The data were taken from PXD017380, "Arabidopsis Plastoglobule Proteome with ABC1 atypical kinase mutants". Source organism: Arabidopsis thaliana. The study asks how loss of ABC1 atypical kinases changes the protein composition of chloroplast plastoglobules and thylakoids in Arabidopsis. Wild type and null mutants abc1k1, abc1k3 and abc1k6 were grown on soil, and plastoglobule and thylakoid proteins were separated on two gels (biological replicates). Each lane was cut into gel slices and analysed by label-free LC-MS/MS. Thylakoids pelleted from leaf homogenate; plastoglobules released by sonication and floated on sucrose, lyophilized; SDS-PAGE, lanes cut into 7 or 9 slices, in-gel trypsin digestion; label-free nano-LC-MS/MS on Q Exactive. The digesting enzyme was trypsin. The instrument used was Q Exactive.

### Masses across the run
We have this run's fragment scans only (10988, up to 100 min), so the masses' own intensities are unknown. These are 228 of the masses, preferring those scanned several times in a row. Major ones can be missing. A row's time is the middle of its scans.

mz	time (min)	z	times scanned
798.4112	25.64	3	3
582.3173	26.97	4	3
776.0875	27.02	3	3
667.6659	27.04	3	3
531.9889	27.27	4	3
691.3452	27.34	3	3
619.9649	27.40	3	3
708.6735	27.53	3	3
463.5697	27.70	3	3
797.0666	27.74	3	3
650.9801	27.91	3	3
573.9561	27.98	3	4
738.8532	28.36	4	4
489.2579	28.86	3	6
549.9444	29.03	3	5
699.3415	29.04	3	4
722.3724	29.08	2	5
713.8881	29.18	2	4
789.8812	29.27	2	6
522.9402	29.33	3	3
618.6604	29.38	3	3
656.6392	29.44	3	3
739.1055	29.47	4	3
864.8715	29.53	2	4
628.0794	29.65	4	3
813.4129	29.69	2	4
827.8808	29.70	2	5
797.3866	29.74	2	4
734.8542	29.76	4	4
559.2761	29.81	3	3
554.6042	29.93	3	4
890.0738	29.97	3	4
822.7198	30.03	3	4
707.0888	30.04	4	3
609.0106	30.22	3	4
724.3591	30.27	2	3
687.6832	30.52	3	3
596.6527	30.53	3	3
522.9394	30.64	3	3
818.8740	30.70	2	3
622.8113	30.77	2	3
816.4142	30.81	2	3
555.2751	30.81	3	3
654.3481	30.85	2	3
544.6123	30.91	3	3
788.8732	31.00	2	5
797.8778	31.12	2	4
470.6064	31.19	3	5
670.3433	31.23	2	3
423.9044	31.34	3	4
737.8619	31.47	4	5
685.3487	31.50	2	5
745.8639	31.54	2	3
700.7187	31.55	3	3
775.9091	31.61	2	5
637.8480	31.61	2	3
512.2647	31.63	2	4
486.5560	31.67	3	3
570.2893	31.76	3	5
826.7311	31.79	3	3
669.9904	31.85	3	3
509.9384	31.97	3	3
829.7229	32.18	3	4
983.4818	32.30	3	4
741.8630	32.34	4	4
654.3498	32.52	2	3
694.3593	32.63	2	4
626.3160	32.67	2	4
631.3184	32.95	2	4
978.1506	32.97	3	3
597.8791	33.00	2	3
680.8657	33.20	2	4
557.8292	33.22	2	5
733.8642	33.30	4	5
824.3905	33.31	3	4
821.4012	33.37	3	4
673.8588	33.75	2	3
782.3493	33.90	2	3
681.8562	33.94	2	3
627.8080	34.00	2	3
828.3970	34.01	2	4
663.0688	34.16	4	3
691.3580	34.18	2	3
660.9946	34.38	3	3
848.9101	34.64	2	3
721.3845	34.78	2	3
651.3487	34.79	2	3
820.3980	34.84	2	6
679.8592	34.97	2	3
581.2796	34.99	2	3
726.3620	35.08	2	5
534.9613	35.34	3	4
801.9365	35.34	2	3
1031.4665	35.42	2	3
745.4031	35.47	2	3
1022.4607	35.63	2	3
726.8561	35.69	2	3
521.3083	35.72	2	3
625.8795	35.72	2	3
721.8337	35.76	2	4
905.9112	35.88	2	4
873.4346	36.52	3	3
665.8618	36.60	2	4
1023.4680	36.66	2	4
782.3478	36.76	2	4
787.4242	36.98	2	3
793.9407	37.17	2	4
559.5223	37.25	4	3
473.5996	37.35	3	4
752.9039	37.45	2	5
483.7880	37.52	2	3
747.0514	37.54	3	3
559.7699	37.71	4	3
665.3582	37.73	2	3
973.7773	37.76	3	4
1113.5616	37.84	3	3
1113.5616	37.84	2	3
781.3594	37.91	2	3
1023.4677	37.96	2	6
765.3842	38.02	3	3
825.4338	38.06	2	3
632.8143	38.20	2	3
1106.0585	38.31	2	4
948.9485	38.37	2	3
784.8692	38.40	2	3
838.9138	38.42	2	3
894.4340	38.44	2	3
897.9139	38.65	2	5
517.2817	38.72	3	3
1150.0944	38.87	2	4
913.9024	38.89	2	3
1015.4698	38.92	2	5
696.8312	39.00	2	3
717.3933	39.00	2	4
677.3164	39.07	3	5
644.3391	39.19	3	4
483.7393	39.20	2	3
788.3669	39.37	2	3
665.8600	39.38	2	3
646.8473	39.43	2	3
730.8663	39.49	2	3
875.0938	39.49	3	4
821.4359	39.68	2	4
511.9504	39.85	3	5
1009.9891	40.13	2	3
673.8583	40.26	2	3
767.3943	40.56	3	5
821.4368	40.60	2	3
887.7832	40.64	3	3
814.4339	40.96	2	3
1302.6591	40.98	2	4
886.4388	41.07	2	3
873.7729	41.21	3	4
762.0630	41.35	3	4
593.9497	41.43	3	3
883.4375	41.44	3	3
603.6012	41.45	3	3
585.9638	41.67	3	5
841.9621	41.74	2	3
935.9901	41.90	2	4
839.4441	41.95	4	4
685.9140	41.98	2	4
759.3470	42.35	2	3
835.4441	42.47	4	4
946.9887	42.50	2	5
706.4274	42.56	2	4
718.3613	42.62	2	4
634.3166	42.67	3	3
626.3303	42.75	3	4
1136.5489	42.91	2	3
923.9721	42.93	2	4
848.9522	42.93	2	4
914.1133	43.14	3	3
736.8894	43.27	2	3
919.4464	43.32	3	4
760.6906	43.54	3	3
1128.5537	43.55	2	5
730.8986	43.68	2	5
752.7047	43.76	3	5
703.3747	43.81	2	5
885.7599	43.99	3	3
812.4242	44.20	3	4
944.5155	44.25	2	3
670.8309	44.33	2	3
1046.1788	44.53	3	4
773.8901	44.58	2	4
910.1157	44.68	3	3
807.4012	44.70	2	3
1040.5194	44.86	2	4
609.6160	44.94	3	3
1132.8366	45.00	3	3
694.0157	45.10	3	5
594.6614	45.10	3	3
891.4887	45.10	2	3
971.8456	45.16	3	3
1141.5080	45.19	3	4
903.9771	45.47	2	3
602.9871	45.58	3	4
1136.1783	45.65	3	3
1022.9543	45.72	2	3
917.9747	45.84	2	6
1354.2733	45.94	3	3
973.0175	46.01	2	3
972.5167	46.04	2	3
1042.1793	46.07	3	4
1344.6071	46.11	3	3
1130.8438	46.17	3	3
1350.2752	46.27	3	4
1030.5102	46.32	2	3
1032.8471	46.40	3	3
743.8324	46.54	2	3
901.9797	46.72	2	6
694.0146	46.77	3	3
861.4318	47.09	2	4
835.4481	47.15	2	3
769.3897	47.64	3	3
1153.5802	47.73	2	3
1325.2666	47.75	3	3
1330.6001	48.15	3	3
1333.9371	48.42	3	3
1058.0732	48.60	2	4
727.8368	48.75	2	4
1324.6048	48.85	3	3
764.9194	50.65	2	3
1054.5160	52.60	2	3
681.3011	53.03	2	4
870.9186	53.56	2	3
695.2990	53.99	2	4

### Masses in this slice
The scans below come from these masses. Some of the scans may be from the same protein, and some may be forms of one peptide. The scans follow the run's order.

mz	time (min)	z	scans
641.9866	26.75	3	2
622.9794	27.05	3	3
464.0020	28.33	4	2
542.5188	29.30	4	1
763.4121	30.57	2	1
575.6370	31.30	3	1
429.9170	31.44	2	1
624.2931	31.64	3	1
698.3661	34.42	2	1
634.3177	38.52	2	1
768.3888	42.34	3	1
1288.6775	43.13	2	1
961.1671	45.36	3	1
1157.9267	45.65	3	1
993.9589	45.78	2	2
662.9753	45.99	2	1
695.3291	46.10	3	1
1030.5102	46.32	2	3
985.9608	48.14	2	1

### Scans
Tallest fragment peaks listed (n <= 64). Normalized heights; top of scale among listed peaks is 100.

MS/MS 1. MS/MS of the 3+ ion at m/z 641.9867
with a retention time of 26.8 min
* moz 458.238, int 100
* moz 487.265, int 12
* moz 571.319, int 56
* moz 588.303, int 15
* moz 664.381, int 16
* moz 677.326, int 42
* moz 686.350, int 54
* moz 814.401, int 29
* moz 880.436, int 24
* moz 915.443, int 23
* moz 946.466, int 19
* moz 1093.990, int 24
Matched peaks: 458.238 -> y4; 571.319 -> y5 +I; 686.350 -> y6 +D; 814.401 -> y7 +Q; 915.443 -> y8 +T; 664.381 -> b5; 880.436 -> b7 +DT; 677.326 -> b11^2
Candidate sequences:
1) IKH(cam)DIDTETQDIPDAR - very low
2) IK(cam)HDIDTETQDIPDAR - very low

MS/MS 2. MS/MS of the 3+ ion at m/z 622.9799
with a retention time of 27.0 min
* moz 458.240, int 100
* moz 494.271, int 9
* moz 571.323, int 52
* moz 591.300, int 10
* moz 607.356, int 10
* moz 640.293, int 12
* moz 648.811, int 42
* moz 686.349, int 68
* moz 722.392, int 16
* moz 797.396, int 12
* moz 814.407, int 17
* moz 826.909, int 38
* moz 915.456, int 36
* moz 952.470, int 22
Matched peaks: 458.240 -> y4; 571.323 -> y5 +I; 686.349 -> y6 +D; 814.407 -> y7 +Q; 915.456 -> y8 +T; 494.271 -> b4; 607.356 -> b5 +I; 722.392 -> b6 +D; 952.470 -> b8 +TE; 591.300 -> b10^2 +TQ; 648.811 -> b11^2 +D; 640.293 -> b11-NH3^2
Candidate sequences:
1) IKHDIDTETQDIPDAR - very high

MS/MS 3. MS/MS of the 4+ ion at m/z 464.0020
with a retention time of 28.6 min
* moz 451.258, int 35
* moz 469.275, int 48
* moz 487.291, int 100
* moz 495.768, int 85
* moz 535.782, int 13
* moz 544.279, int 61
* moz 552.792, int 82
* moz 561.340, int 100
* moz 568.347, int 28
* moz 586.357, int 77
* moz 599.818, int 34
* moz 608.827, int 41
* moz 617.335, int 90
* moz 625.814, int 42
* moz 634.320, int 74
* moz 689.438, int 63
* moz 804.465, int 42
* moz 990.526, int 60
Matched peaks: 561.340 -> y5; 689.438 -> y6 +K; 804.465 -> y7 +D; 990.526 -> y9 +GE; 495.768 -> y9^2; 552.792 -> y10^2 +N; 634.320 -> y11^2 +Y; 487.291 -> b5; 586.357 -> b6 +V; 544.279 -> y10-NH3^2; 625.814 -> y11-NH3^2; 469.275 -> b5-H2O; 568.347 -> b6-H2O
Candidate sequences:
1) KAVSTVYNGEDKPGFLK - high

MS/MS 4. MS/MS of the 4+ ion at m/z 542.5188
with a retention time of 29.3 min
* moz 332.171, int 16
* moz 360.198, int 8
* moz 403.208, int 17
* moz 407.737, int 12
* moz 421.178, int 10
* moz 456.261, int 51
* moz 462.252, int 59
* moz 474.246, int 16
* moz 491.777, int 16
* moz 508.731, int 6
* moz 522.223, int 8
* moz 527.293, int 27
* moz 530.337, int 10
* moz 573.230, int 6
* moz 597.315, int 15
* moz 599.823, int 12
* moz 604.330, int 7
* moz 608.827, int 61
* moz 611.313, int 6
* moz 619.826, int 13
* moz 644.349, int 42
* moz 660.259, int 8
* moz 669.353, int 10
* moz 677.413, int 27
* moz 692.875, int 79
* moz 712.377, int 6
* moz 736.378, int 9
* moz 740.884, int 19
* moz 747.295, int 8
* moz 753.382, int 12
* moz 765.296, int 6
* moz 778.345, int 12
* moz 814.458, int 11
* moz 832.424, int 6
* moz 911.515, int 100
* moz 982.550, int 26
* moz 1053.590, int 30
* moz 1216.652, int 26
Matched peaks: 530.337 -> y5; 814.458 -> y7 +HF; 407.737 -> y7^2; 911.515 -> y8 +P; 456.261 -> y8^2; 982.550 -> y9 +A; 491.777 -> y9^2; 1053.590 -> y10 +A; 527.293 -> y10^2; 1216.652 -> y11 +Y; 608.827 -> y11^2; 644.349 -> y12^2 +A; 692.875 -> y13^2 +P; 462.252 -> y13^3; 522.223 -> b5; 599.823 -> y11-H2O^2; 765.296 -> b8-H2O; 597.315 -> internal-PHFSK
Candidate sequences:
1) TTGFDSSSPAYAAPHFSKPAK - very high

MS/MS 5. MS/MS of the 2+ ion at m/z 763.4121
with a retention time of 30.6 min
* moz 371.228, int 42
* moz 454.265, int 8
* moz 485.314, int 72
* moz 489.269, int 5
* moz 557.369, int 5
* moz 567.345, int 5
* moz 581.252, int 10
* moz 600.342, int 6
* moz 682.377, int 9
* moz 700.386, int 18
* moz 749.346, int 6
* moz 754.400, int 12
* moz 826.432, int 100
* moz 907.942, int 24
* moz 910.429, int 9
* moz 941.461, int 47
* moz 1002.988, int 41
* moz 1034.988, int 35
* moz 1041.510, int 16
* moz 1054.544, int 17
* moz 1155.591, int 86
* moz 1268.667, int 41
Matched peaks: 485.314 -> y5; 600.342 -> y6 +D; 826.432 -> y8 +PE; 941.461 -> y9 +D; 1054.544 -> y10 +L; 1155.591 -> y11 +T; 1268.667 -> y12 +I; 371.228 -> b3 +EKI; 700.386 -> b6 +TLD; 1041.510 -> b9 +PED; 454.265 -> b4-H2O; 567.345 -> b5-H2O; 682.377 -> b6-H2O; 754.400 -> precursor-H2O^2
Candidate sequences:
1) EKITLDPEDPAAVK - very high

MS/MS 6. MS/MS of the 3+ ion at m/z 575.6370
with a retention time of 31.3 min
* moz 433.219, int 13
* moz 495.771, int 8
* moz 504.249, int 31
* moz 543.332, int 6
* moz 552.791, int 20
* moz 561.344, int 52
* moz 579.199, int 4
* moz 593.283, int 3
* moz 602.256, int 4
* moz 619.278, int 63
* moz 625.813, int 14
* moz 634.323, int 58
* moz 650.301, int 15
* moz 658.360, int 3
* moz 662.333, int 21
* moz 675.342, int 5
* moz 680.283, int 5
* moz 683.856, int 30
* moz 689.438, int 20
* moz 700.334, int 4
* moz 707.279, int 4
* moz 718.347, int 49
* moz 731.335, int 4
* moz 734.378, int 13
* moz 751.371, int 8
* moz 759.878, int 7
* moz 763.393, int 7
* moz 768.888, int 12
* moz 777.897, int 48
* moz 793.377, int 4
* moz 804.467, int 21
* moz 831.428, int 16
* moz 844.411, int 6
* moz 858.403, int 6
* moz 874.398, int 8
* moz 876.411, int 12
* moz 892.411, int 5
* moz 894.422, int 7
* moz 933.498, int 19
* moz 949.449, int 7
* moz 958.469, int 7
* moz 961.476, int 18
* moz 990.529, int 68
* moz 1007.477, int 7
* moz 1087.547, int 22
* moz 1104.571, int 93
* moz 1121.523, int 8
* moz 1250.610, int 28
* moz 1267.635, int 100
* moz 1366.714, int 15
Compared with scan 3, this peptide measures about 128.09 Da lighter. Recurring here: that scan's y5, y6, y7, y9, y9^2, y10^2 and y11^2.
Matched peaks: 561.344 -> y5; 689.438 -> y6 +K; 804.467 -> y7 +D; 933.498 -> y8 +E; 990.529 -> y9 +G; 495.771 -> y9^2; 1104.571 -> y10 +N; 552.791 -> y10^2; 1267.635 -> y11 +Y; 634.323 -> y11^2; 1366.714 -> y12 +V; 683.856 -> y12^2; 734.378 -> y13^2 +T; 777.897 -> y14^2 +S; 1087.547 -> y10-NH3; 1250.610 -> y11-NH3; 625.813 -> y11-NH3^2; 675.342 -> y12-NH3^2; 768.888 -> y14-H2O^2; 718.347 -> b7-NH3
Candidate sequences:
1) AVSTVYNGEDKPGFLK - very high

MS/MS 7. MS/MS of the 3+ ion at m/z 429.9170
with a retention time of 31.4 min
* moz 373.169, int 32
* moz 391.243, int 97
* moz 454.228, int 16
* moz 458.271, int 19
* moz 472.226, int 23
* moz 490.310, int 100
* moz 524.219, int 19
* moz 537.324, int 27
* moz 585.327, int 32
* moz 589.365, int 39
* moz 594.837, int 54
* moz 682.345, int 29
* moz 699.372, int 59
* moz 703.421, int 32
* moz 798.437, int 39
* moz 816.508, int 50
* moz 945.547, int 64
Matched peaks: 391.243 -> y3 +MIK; 490.310 -> y4 +V; 589.365 -> y5 +V; 703.421 -> y6 +N; 816.508 -> y7 +L; 945.547 -> y8 +E; 537.324 -> y9^2 +K; 594.837 -> y10^2 +D; 585.327 -> b5; 699.372 -> b6 +N; 798.437 -> b7 +V; 454.228 -> b4-H2O; 682.345 -> b6-NH3
Candidate sequences:
1) VDKELNVVMIK - very high

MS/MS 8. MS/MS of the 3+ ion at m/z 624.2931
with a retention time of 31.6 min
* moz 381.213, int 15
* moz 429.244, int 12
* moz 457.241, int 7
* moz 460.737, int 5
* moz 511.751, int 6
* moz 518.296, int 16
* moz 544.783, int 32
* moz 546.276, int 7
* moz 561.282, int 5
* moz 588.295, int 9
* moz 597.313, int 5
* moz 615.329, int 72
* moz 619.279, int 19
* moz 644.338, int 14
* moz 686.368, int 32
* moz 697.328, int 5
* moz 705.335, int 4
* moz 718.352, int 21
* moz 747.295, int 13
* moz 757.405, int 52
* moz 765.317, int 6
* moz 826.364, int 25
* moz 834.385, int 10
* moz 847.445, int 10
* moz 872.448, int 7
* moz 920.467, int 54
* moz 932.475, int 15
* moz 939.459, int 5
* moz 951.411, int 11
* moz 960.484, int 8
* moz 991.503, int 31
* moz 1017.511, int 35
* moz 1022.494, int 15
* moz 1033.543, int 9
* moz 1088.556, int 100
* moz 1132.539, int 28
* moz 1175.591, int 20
Relative to scan 4, this peptide measures about 296.19 Da lighter. Shifted by that mass, divided by the ion's charge: that scan's y8 to 615.329 (y5 here), y9 to 686.368 (y6 here), y10 to 757.405 (y7 here), y11 to 920.467 (y8 here), y11^2 to 460.737 (y8^2 here).
Matched peaks: 381.213 -> y3 +FSK; 615.329 -> y5 +PH; 686.368 -> y6 +A; 757.405 -> y7 +A; 920.467 -> y8 +Y; 460.737 -> y8^2; 991.503 -> y9 +A; 1088.556 -> y10 +P; 544.783 -> y10^2; 1175.591 -> y11 +S; 588.295 -> y11^2; 951.411 -> b10; 597.313 -> y5-H2O; 765.317 -> b8-H2O
Candidate sequences:
1) TTGFDSSSPAYAAPHFSK - high

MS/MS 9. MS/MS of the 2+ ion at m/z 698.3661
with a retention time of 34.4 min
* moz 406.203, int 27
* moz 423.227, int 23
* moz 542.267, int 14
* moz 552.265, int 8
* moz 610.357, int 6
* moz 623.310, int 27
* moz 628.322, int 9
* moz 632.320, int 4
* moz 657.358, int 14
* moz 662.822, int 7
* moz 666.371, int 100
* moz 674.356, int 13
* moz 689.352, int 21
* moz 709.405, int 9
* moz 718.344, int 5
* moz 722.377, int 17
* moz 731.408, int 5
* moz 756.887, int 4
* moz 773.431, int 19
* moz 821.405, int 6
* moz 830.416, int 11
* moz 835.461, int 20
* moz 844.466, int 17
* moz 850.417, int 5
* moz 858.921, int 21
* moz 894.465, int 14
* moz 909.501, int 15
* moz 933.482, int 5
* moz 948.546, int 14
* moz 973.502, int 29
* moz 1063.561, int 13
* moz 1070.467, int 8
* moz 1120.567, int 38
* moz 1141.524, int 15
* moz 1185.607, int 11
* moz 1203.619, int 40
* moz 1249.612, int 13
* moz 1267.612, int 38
Matched peaks: 423.227 -> y3 +FEK; 552.265 -> y4 +E; 623.310 -> y5 +A; 722.377 -> y6 +V; 835.461 -> y7 +L; 948.546 -> y8 +L; 1063.561 -> y9 +D; 1267.612 -> y11 +GM(ox); 674.356 -> b6; 773.431 -> b7 +V; 844.466 -> b8 +A; 973.502 -> b9 +E; 1120.567 -> b10 +F; 1249.612 -> b11 +E; 406.203 -> y3-NH3; 610.357 -> b6-CH4SO; 666.371 -> precursor-CH4SO^2; 689.352 -> precursor-H2O^2
Candidate sequences:
1) KGM(ox)DLLVAEFEK - very high

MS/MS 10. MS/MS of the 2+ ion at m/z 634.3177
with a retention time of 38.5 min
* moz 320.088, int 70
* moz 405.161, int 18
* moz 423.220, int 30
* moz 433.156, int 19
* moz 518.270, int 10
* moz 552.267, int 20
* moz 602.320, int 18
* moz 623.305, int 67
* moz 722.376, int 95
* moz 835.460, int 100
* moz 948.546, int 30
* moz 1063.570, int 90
Compared with scan 9, this peptide measures about 128.10 Da lighter. Recurring here: scan 9's y3, y4, y5, y6, y7, y8 and y9.
Matched peaks: 423.220 -> y3 +FEK; 552.267 -> y4 +E; 623.305 -> y5 +A; 722.376 -> y6 +V; 835.460 -> y7 +L; 948.546 -> y8 +L; 1063.570 -> y9 +D; 320.088 -> b3 +GM(ox)D; 602.320 -> precursor-CH4SO^2
Candidate sequences:
1) GM(ox)DLLVAEFEK - very high

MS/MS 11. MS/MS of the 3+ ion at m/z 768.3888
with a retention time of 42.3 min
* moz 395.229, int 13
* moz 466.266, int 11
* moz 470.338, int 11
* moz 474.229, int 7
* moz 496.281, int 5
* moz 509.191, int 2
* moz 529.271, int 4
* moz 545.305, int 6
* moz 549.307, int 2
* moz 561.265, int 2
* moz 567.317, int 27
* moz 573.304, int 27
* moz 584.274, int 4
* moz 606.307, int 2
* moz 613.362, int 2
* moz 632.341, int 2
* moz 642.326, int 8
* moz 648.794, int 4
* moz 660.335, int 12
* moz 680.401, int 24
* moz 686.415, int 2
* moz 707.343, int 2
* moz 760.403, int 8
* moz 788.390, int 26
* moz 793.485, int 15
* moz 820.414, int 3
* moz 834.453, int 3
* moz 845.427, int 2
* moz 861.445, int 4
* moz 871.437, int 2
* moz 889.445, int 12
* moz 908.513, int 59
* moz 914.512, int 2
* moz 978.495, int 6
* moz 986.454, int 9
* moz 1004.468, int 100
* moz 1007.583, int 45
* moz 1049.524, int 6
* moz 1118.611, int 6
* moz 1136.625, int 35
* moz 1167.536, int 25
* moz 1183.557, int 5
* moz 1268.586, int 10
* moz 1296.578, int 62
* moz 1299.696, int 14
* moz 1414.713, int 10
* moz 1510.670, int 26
Matched peaks: 395.229 -> y3 +FTK; 466.266 -> y4 +A; 567.317 -> y5 +T; 680.401 -> y6 +I; 793.485 -> y7 +L; 908.513 -> y8 +D; 1007.583 -> y9 +V; 1136.625 -> y10 +E; 1299.696 -> y11 +Y; 1414.713 -> y12 +D; 474.229 -> b4; 573.304 -> b5 +V; 660.335 -> b6 +S; 788.390 -> b7 +Q; 889.445 -> b8 +T; 1004.468 -> b9 +D; 1167.536 -> b10 +Y; 584.274 -> b10^2; 1296.578 -> b11 +E; 648.794 -> b11^2; 1510.670 -> b13 +VD; 549.307 -> y5-H2O; 1118.611 -> y10-H2O; 642.326 -> b6-H2O; 871.437 -> b8-H2O; 986.454 -> b9-H2O; 545.305 -> a5; 632.341 -> a6; 760.403 -> a7; 861.445 -> a8; 1268.586 -> a11; 509.191 -> internal-TDYE
Candidate sequences:
1) SRETVSQTDYEVDLITAFTK - very high

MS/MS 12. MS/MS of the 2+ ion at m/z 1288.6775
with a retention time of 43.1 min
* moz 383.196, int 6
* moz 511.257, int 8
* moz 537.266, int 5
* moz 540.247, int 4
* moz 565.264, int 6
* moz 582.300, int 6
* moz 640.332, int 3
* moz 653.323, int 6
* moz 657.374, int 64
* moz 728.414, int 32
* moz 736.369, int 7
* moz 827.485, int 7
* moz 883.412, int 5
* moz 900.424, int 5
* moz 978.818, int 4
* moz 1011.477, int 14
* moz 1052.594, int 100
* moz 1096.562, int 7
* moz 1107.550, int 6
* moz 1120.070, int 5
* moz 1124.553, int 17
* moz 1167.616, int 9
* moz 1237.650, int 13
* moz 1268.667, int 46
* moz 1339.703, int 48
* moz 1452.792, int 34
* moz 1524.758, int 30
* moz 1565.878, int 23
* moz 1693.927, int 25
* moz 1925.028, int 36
Matched peaks: 657.374 -> y5; 728.414 -> y6 +A; 827.485 -> y7 +V; 1052.594 -> y9 +PQ; 1167.616 -> y10 +D; 1268.667 -> y11 +T; 1339.703 -> y12 +A; 1452.792 -> y13 +L; 1565.878 -> y14 +L; 1693.927 -> y15 +Q; 383.196 -> b4; 511.257 -> b5 +Q; 582.300 -> b6 +A; 653.323 -> b7 +A; 883.412 -> b9 +TE; 1011.477 -> b10 +Q; 1124.553 -> b11 +L; 1237.650 -> b12 +L; 1524.758 -> b15 +ATD; 565.264 -> b6-NH3; 736.369 -> b8-H2O; 1107.550 -> b11-NH3; 1096.562 -> a11
Candidate sequences:
1) LGPDQAATEQLLATDPQVAPWVQK - very high

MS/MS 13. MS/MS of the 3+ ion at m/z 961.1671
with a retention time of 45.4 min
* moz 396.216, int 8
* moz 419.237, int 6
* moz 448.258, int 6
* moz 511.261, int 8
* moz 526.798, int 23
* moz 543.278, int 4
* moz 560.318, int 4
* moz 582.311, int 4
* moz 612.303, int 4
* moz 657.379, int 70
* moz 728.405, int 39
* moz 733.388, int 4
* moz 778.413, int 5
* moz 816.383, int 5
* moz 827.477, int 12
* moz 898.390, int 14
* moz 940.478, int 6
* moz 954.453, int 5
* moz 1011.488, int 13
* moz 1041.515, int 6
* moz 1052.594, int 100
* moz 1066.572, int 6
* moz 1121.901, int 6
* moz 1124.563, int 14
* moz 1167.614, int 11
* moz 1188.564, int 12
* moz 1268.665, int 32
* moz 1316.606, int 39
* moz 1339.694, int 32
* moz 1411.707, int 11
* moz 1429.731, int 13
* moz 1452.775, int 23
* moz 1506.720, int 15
Compared with scan 12, the neutral mass is about 305.14 Da heavier. Shared peaks include that scan's y5, y6, y7, y9, y10, y11, y12 and y13. Moved by the same mass: that scan's b5 to 816.383 (b8 here), b9 to 1188.564 (b12 here), b10 to 1316.606 (b13 here).
Matched peaks: 560.318 -> y4; 657.379 -> y5 +P; 728.405 -> y6 +A; 827.477 -> y7 +V; 1052.594 -> y9 +PQ; 526.798 -> y9^2; 1167.614 -> y10 +D; 1268.665 -> y11 +T; 1339.694 -> y12 +A; 1452.775 -> y13 +L; 419.237 -> b4; 816.383 -> b8; 1188.564 -> b12; 1316.606 -> b13 +Q; 1041.515 -> b11-H2O; 1411.707 -> b14-H2O
Candidate sequences:
1) SAFLGPDQAATEQLLATDPQVAPWVQK - very high

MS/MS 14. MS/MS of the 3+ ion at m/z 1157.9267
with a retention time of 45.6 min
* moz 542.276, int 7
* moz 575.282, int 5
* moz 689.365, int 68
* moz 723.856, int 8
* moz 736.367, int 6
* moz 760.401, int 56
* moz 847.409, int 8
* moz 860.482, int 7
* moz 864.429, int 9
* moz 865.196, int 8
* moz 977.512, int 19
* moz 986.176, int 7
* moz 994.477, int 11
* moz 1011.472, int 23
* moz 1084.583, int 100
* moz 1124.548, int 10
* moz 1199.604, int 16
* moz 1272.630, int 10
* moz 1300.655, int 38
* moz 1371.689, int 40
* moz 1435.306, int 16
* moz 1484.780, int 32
Matched peaks: 689.365 -> y5; 760.401 -> y6 +A; 1084.583 -> y9 +PQV; 1199.604 -> y10 +D; 1300.655 -> y11 +T; 1371.689 -> y12 +A; 1484.780 -> y13 +L; 864.429 -> b8; 977.512 -> b9 +L; 575.282 -> y4-NH3; 847.409 -> b8-NH3
Candidate sequences:
1) QLAVM(ox)SAFLGPDQAATEQLLATDPQVAPW(diox)VQK - very low

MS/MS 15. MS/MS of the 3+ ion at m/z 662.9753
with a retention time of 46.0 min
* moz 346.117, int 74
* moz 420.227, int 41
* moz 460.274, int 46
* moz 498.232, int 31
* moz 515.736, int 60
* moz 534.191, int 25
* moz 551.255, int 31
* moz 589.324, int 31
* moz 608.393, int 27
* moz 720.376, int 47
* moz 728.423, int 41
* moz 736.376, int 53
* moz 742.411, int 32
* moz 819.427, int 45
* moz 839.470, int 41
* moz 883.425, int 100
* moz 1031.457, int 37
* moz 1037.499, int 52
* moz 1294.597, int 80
Matched peaks: 460.274 -> y4; 589.324 -> y5 +E; 736.376 -> y6 +F; 883.425 -> y7 +M(ox); 515.736 -> y8^2 +M(ox); 551.255 -> y9^2 +A; 819.427 -> y7-CH4SO; 1037.499 -> y9-CH4SO; 1294.597 -> y12-CH4SO
Candidate sequences:
1) GLTDELGAEAM(ox)M(ox)FEALEK - high

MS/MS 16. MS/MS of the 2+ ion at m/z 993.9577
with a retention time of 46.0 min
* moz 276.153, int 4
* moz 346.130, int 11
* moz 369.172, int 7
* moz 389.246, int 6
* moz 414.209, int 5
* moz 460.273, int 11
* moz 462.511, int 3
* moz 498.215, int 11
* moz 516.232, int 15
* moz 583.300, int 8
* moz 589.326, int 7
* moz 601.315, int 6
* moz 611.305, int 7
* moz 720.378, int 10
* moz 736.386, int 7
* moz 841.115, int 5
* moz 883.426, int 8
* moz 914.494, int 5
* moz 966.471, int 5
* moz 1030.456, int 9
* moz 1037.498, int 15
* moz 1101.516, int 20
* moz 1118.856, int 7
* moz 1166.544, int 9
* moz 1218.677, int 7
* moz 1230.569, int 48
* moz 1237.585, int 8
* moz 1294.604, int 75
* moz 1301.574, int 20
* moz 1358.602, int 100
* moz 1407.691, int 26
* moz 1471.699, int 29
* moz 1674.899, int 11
The same neutral mass as scan 15, at another charge and at about the same time. The peaks in common include scan 15's y4, y5, y6 and y7.
Matched peaks: 276.153 -> y2 +EK; 389.246 -> y3 +L; 460.273 -> y4 +A; 589.326 -> y5 +E; 736.386 -> y6 +F; 883.426 -> y7 +M(ox); 1030.456 -> y8 +M(ox); 1101.516 -> y9 +A; 1301.574 -> y11 +AE; 1358.602 -> y12 +G; 1471.699 -> y13 +L; 516.232 -> b5; 1037.498 -> y9-CH4SO; 1166.544 -> y10-CH4SO; 1237.585 -> y11-CH4SO; 1294.604 -> y12-CH4SO; 1407.691 -> y13-CH4SO; 369.172 -> b4-H2O; 498.215 -> b5-H2O; 611.305 -> b6-H2O
Candidate sequences:
1) GLTDELGAEAM(ox)M(ox)FEALEK - very high

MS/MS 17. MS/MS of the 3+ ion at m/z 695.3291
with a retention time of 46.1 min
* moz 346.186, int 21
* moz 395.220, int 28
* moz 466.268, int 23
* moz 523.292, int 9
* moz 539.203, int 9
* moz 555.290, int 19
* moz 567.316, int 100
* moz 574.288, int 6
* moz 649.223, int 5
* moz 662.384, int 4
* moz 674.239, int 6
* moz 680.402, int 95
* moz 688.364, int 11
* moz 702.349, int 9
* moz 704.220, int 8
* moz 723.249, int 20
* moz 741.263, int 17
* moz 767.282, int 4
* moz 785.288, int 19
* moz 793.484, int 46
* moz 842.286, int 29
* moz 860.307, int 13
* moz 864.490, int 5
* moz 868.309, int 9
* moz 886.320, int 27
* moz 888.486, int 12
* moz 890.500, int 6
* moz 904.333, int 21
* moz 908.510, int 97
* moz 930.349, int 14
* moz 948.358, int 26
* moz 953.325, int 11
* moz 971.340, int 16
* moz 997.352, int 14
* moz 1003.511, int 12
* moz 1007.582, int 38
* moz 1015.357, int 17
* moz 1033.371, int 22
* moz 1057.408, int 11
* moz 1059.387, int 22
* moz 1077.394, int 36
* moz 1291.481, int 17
Matched peaks: 466.268 -> y4; 567.316 -> y5 +T; 680.402 -> y6 +I; 793.484 -> y7 +L; 908.510 -> y8 +D; 1007.582 -> y9 +V; 785.288 -> b7; 948.358 -> b8 +Y; 1077.394 -> b9 +E; 1291.481 -> b11 +VD; 662.384 -> y6-H2O; 890.500 -> y8-H2O; 767.282 -> b7-H2O; 930.349 -> b8-H2O; 1059.387 -> b9-H2O
Candidate sequences:
1) ETVSQTDYEVDLITAFTK with an aluminium ion in place of three protons (+23.958 Da) (unlocalised) - low

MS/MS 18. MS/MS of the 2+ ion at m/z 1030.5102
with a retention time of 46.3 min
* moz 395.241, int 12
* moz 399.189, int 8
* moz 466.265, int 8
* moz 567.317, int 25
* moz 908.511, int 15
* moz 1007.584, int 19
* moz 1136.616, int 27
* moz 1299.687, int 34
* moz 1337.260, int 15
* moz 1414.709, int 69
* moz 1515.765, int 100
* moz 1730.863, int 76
Against scan 11, this peptide measures about 243.14 Da lighter. The peaks in common include scan 11's y4, y5, y8, y9, y10, y11 and y12.
Matched peaks: 466.265 -> y4; 567.317 -> y5 +T; 908.511 -> y8 +DLI; 1007.584 -> y9 +V; 1136.616 -> y10 +E; 1299.687 -> y11 +Y; 1414.709 -> y12 +D; 1515.765 -> y13 +T; 1730.863 -> y15 +SQ; 399.189 -> b4-H2O
Candidate sequences:
1) ETVSQTDYEVDLITAFTK - very high

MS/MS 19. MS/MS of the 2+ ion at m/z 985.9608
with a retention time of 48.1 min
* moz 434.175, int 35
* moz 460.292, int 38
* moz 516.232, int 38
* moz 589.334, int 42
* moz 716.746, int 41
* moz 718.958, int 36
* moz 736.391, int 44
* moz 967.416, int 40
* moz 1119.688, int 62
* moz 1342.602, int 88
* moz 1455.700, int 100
Matched peaks: 736.391 -> y6; 1342.602 -> y12; 1455.700 -> y13 +L; 516.232 -> b5
Candidate sequences:
1) GLTDELGAEAM(ox)MFEALEK - very low
2) GLTDELGAEAMM(ox)FEALEK - very low

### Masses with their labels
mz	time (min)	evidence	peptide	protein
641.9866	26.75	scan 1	IKH(cam)DIDTETQDIPDAR (only a guess)	At2g21870, if the peptide is right
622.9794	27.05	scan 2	IKHDIDTETQDIPDAR	At2g21870
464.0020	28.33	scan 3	KAVSTVYNGEDKPGFLK	STR4
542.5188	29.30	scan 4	TTGFDSSSPAYAAPHFSKPAK	F12K11.19 (Q9SHJ1)
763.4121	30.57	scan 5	EKITLDPEDPAAVK	At2g21870
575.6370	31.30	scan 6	AVSTVYNGEDKPGFLK	STR4
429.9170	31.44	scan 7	VDKELNVVMIK	RPL3A
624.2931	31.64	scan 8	TTGFDSSSPAYAAPHFSK	F12K11.19 (Q9SHJ1)
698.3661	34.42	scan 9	KGM(ox)DLLVAEFEK	At2g21870
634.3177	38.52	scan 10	GM(ox)DLLVAEFEK	At2g21870
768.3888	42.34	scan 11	SRETVSQTDYEVDLITAFTK	TL29
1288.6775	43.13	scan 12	LGPDQAATEQLLATDPQVAPWVQK	TL29
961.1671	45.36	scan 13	SAFLGPDQAATEQLLATDPQVAPWVQK	TL29
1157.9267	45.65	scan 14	QLAVM(ox)SAFLGPDQAATEQLLATDPQVAPW(diox)VQK (only a guess)	TL29, if the peptide is right
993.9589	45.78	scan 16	GLTDELGAEAM(ox)M(ox)FEALEK	At2g21870
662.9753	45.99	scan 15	GLTDELGAEAM(ox)M(ox)FEALEK	At2g21870
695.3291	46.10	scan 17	ETVSQTDYEVDLITAFTK and an aluminium ion in place of three protons (+23.958 Da), position not fixed by the fragments (only a guess)	TL29, if the peptide is right
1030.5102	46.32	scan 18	ETVSQTDYEVDLITAFTK	TL29
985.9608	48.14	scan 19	GLTDELGAEAM(ox)MFEALEK (only a guess)	At2g21870, if the peptide is right

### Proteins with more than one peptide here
- Scans 2, 5, 9, 10, 15 and 16: 5 peptides of Probable ATP synthase 24 kDa subunit, mitochondrial (At2g21870, Q9SJ12). These scans cover residues 68-81, 103-118, 132-149 and 164-175 of its 240 residues. Scans 1 and 19 may belong here too.
- Scans 3 and 6: 2 peptides of Rhodanese-like domain-containing protein 4, chloroplastic (STR4, Q9M158). These scans cover residues 173-189 of its 466 residues.
- Scans 4 and 8: 2 peptides of F12K11.19 (Q9SHJ1). These scans cover residues 159-179 of its 300 residues.
- Scans 11, 12, 13 and 18: 4 peptides of Thylakoid lumenal 29 kDa protein, chloroplastic (TL29, P82281). These scans cover residues 273-299 and 303-322 of its 349 residues. Scans 14 and 17 may belong here too.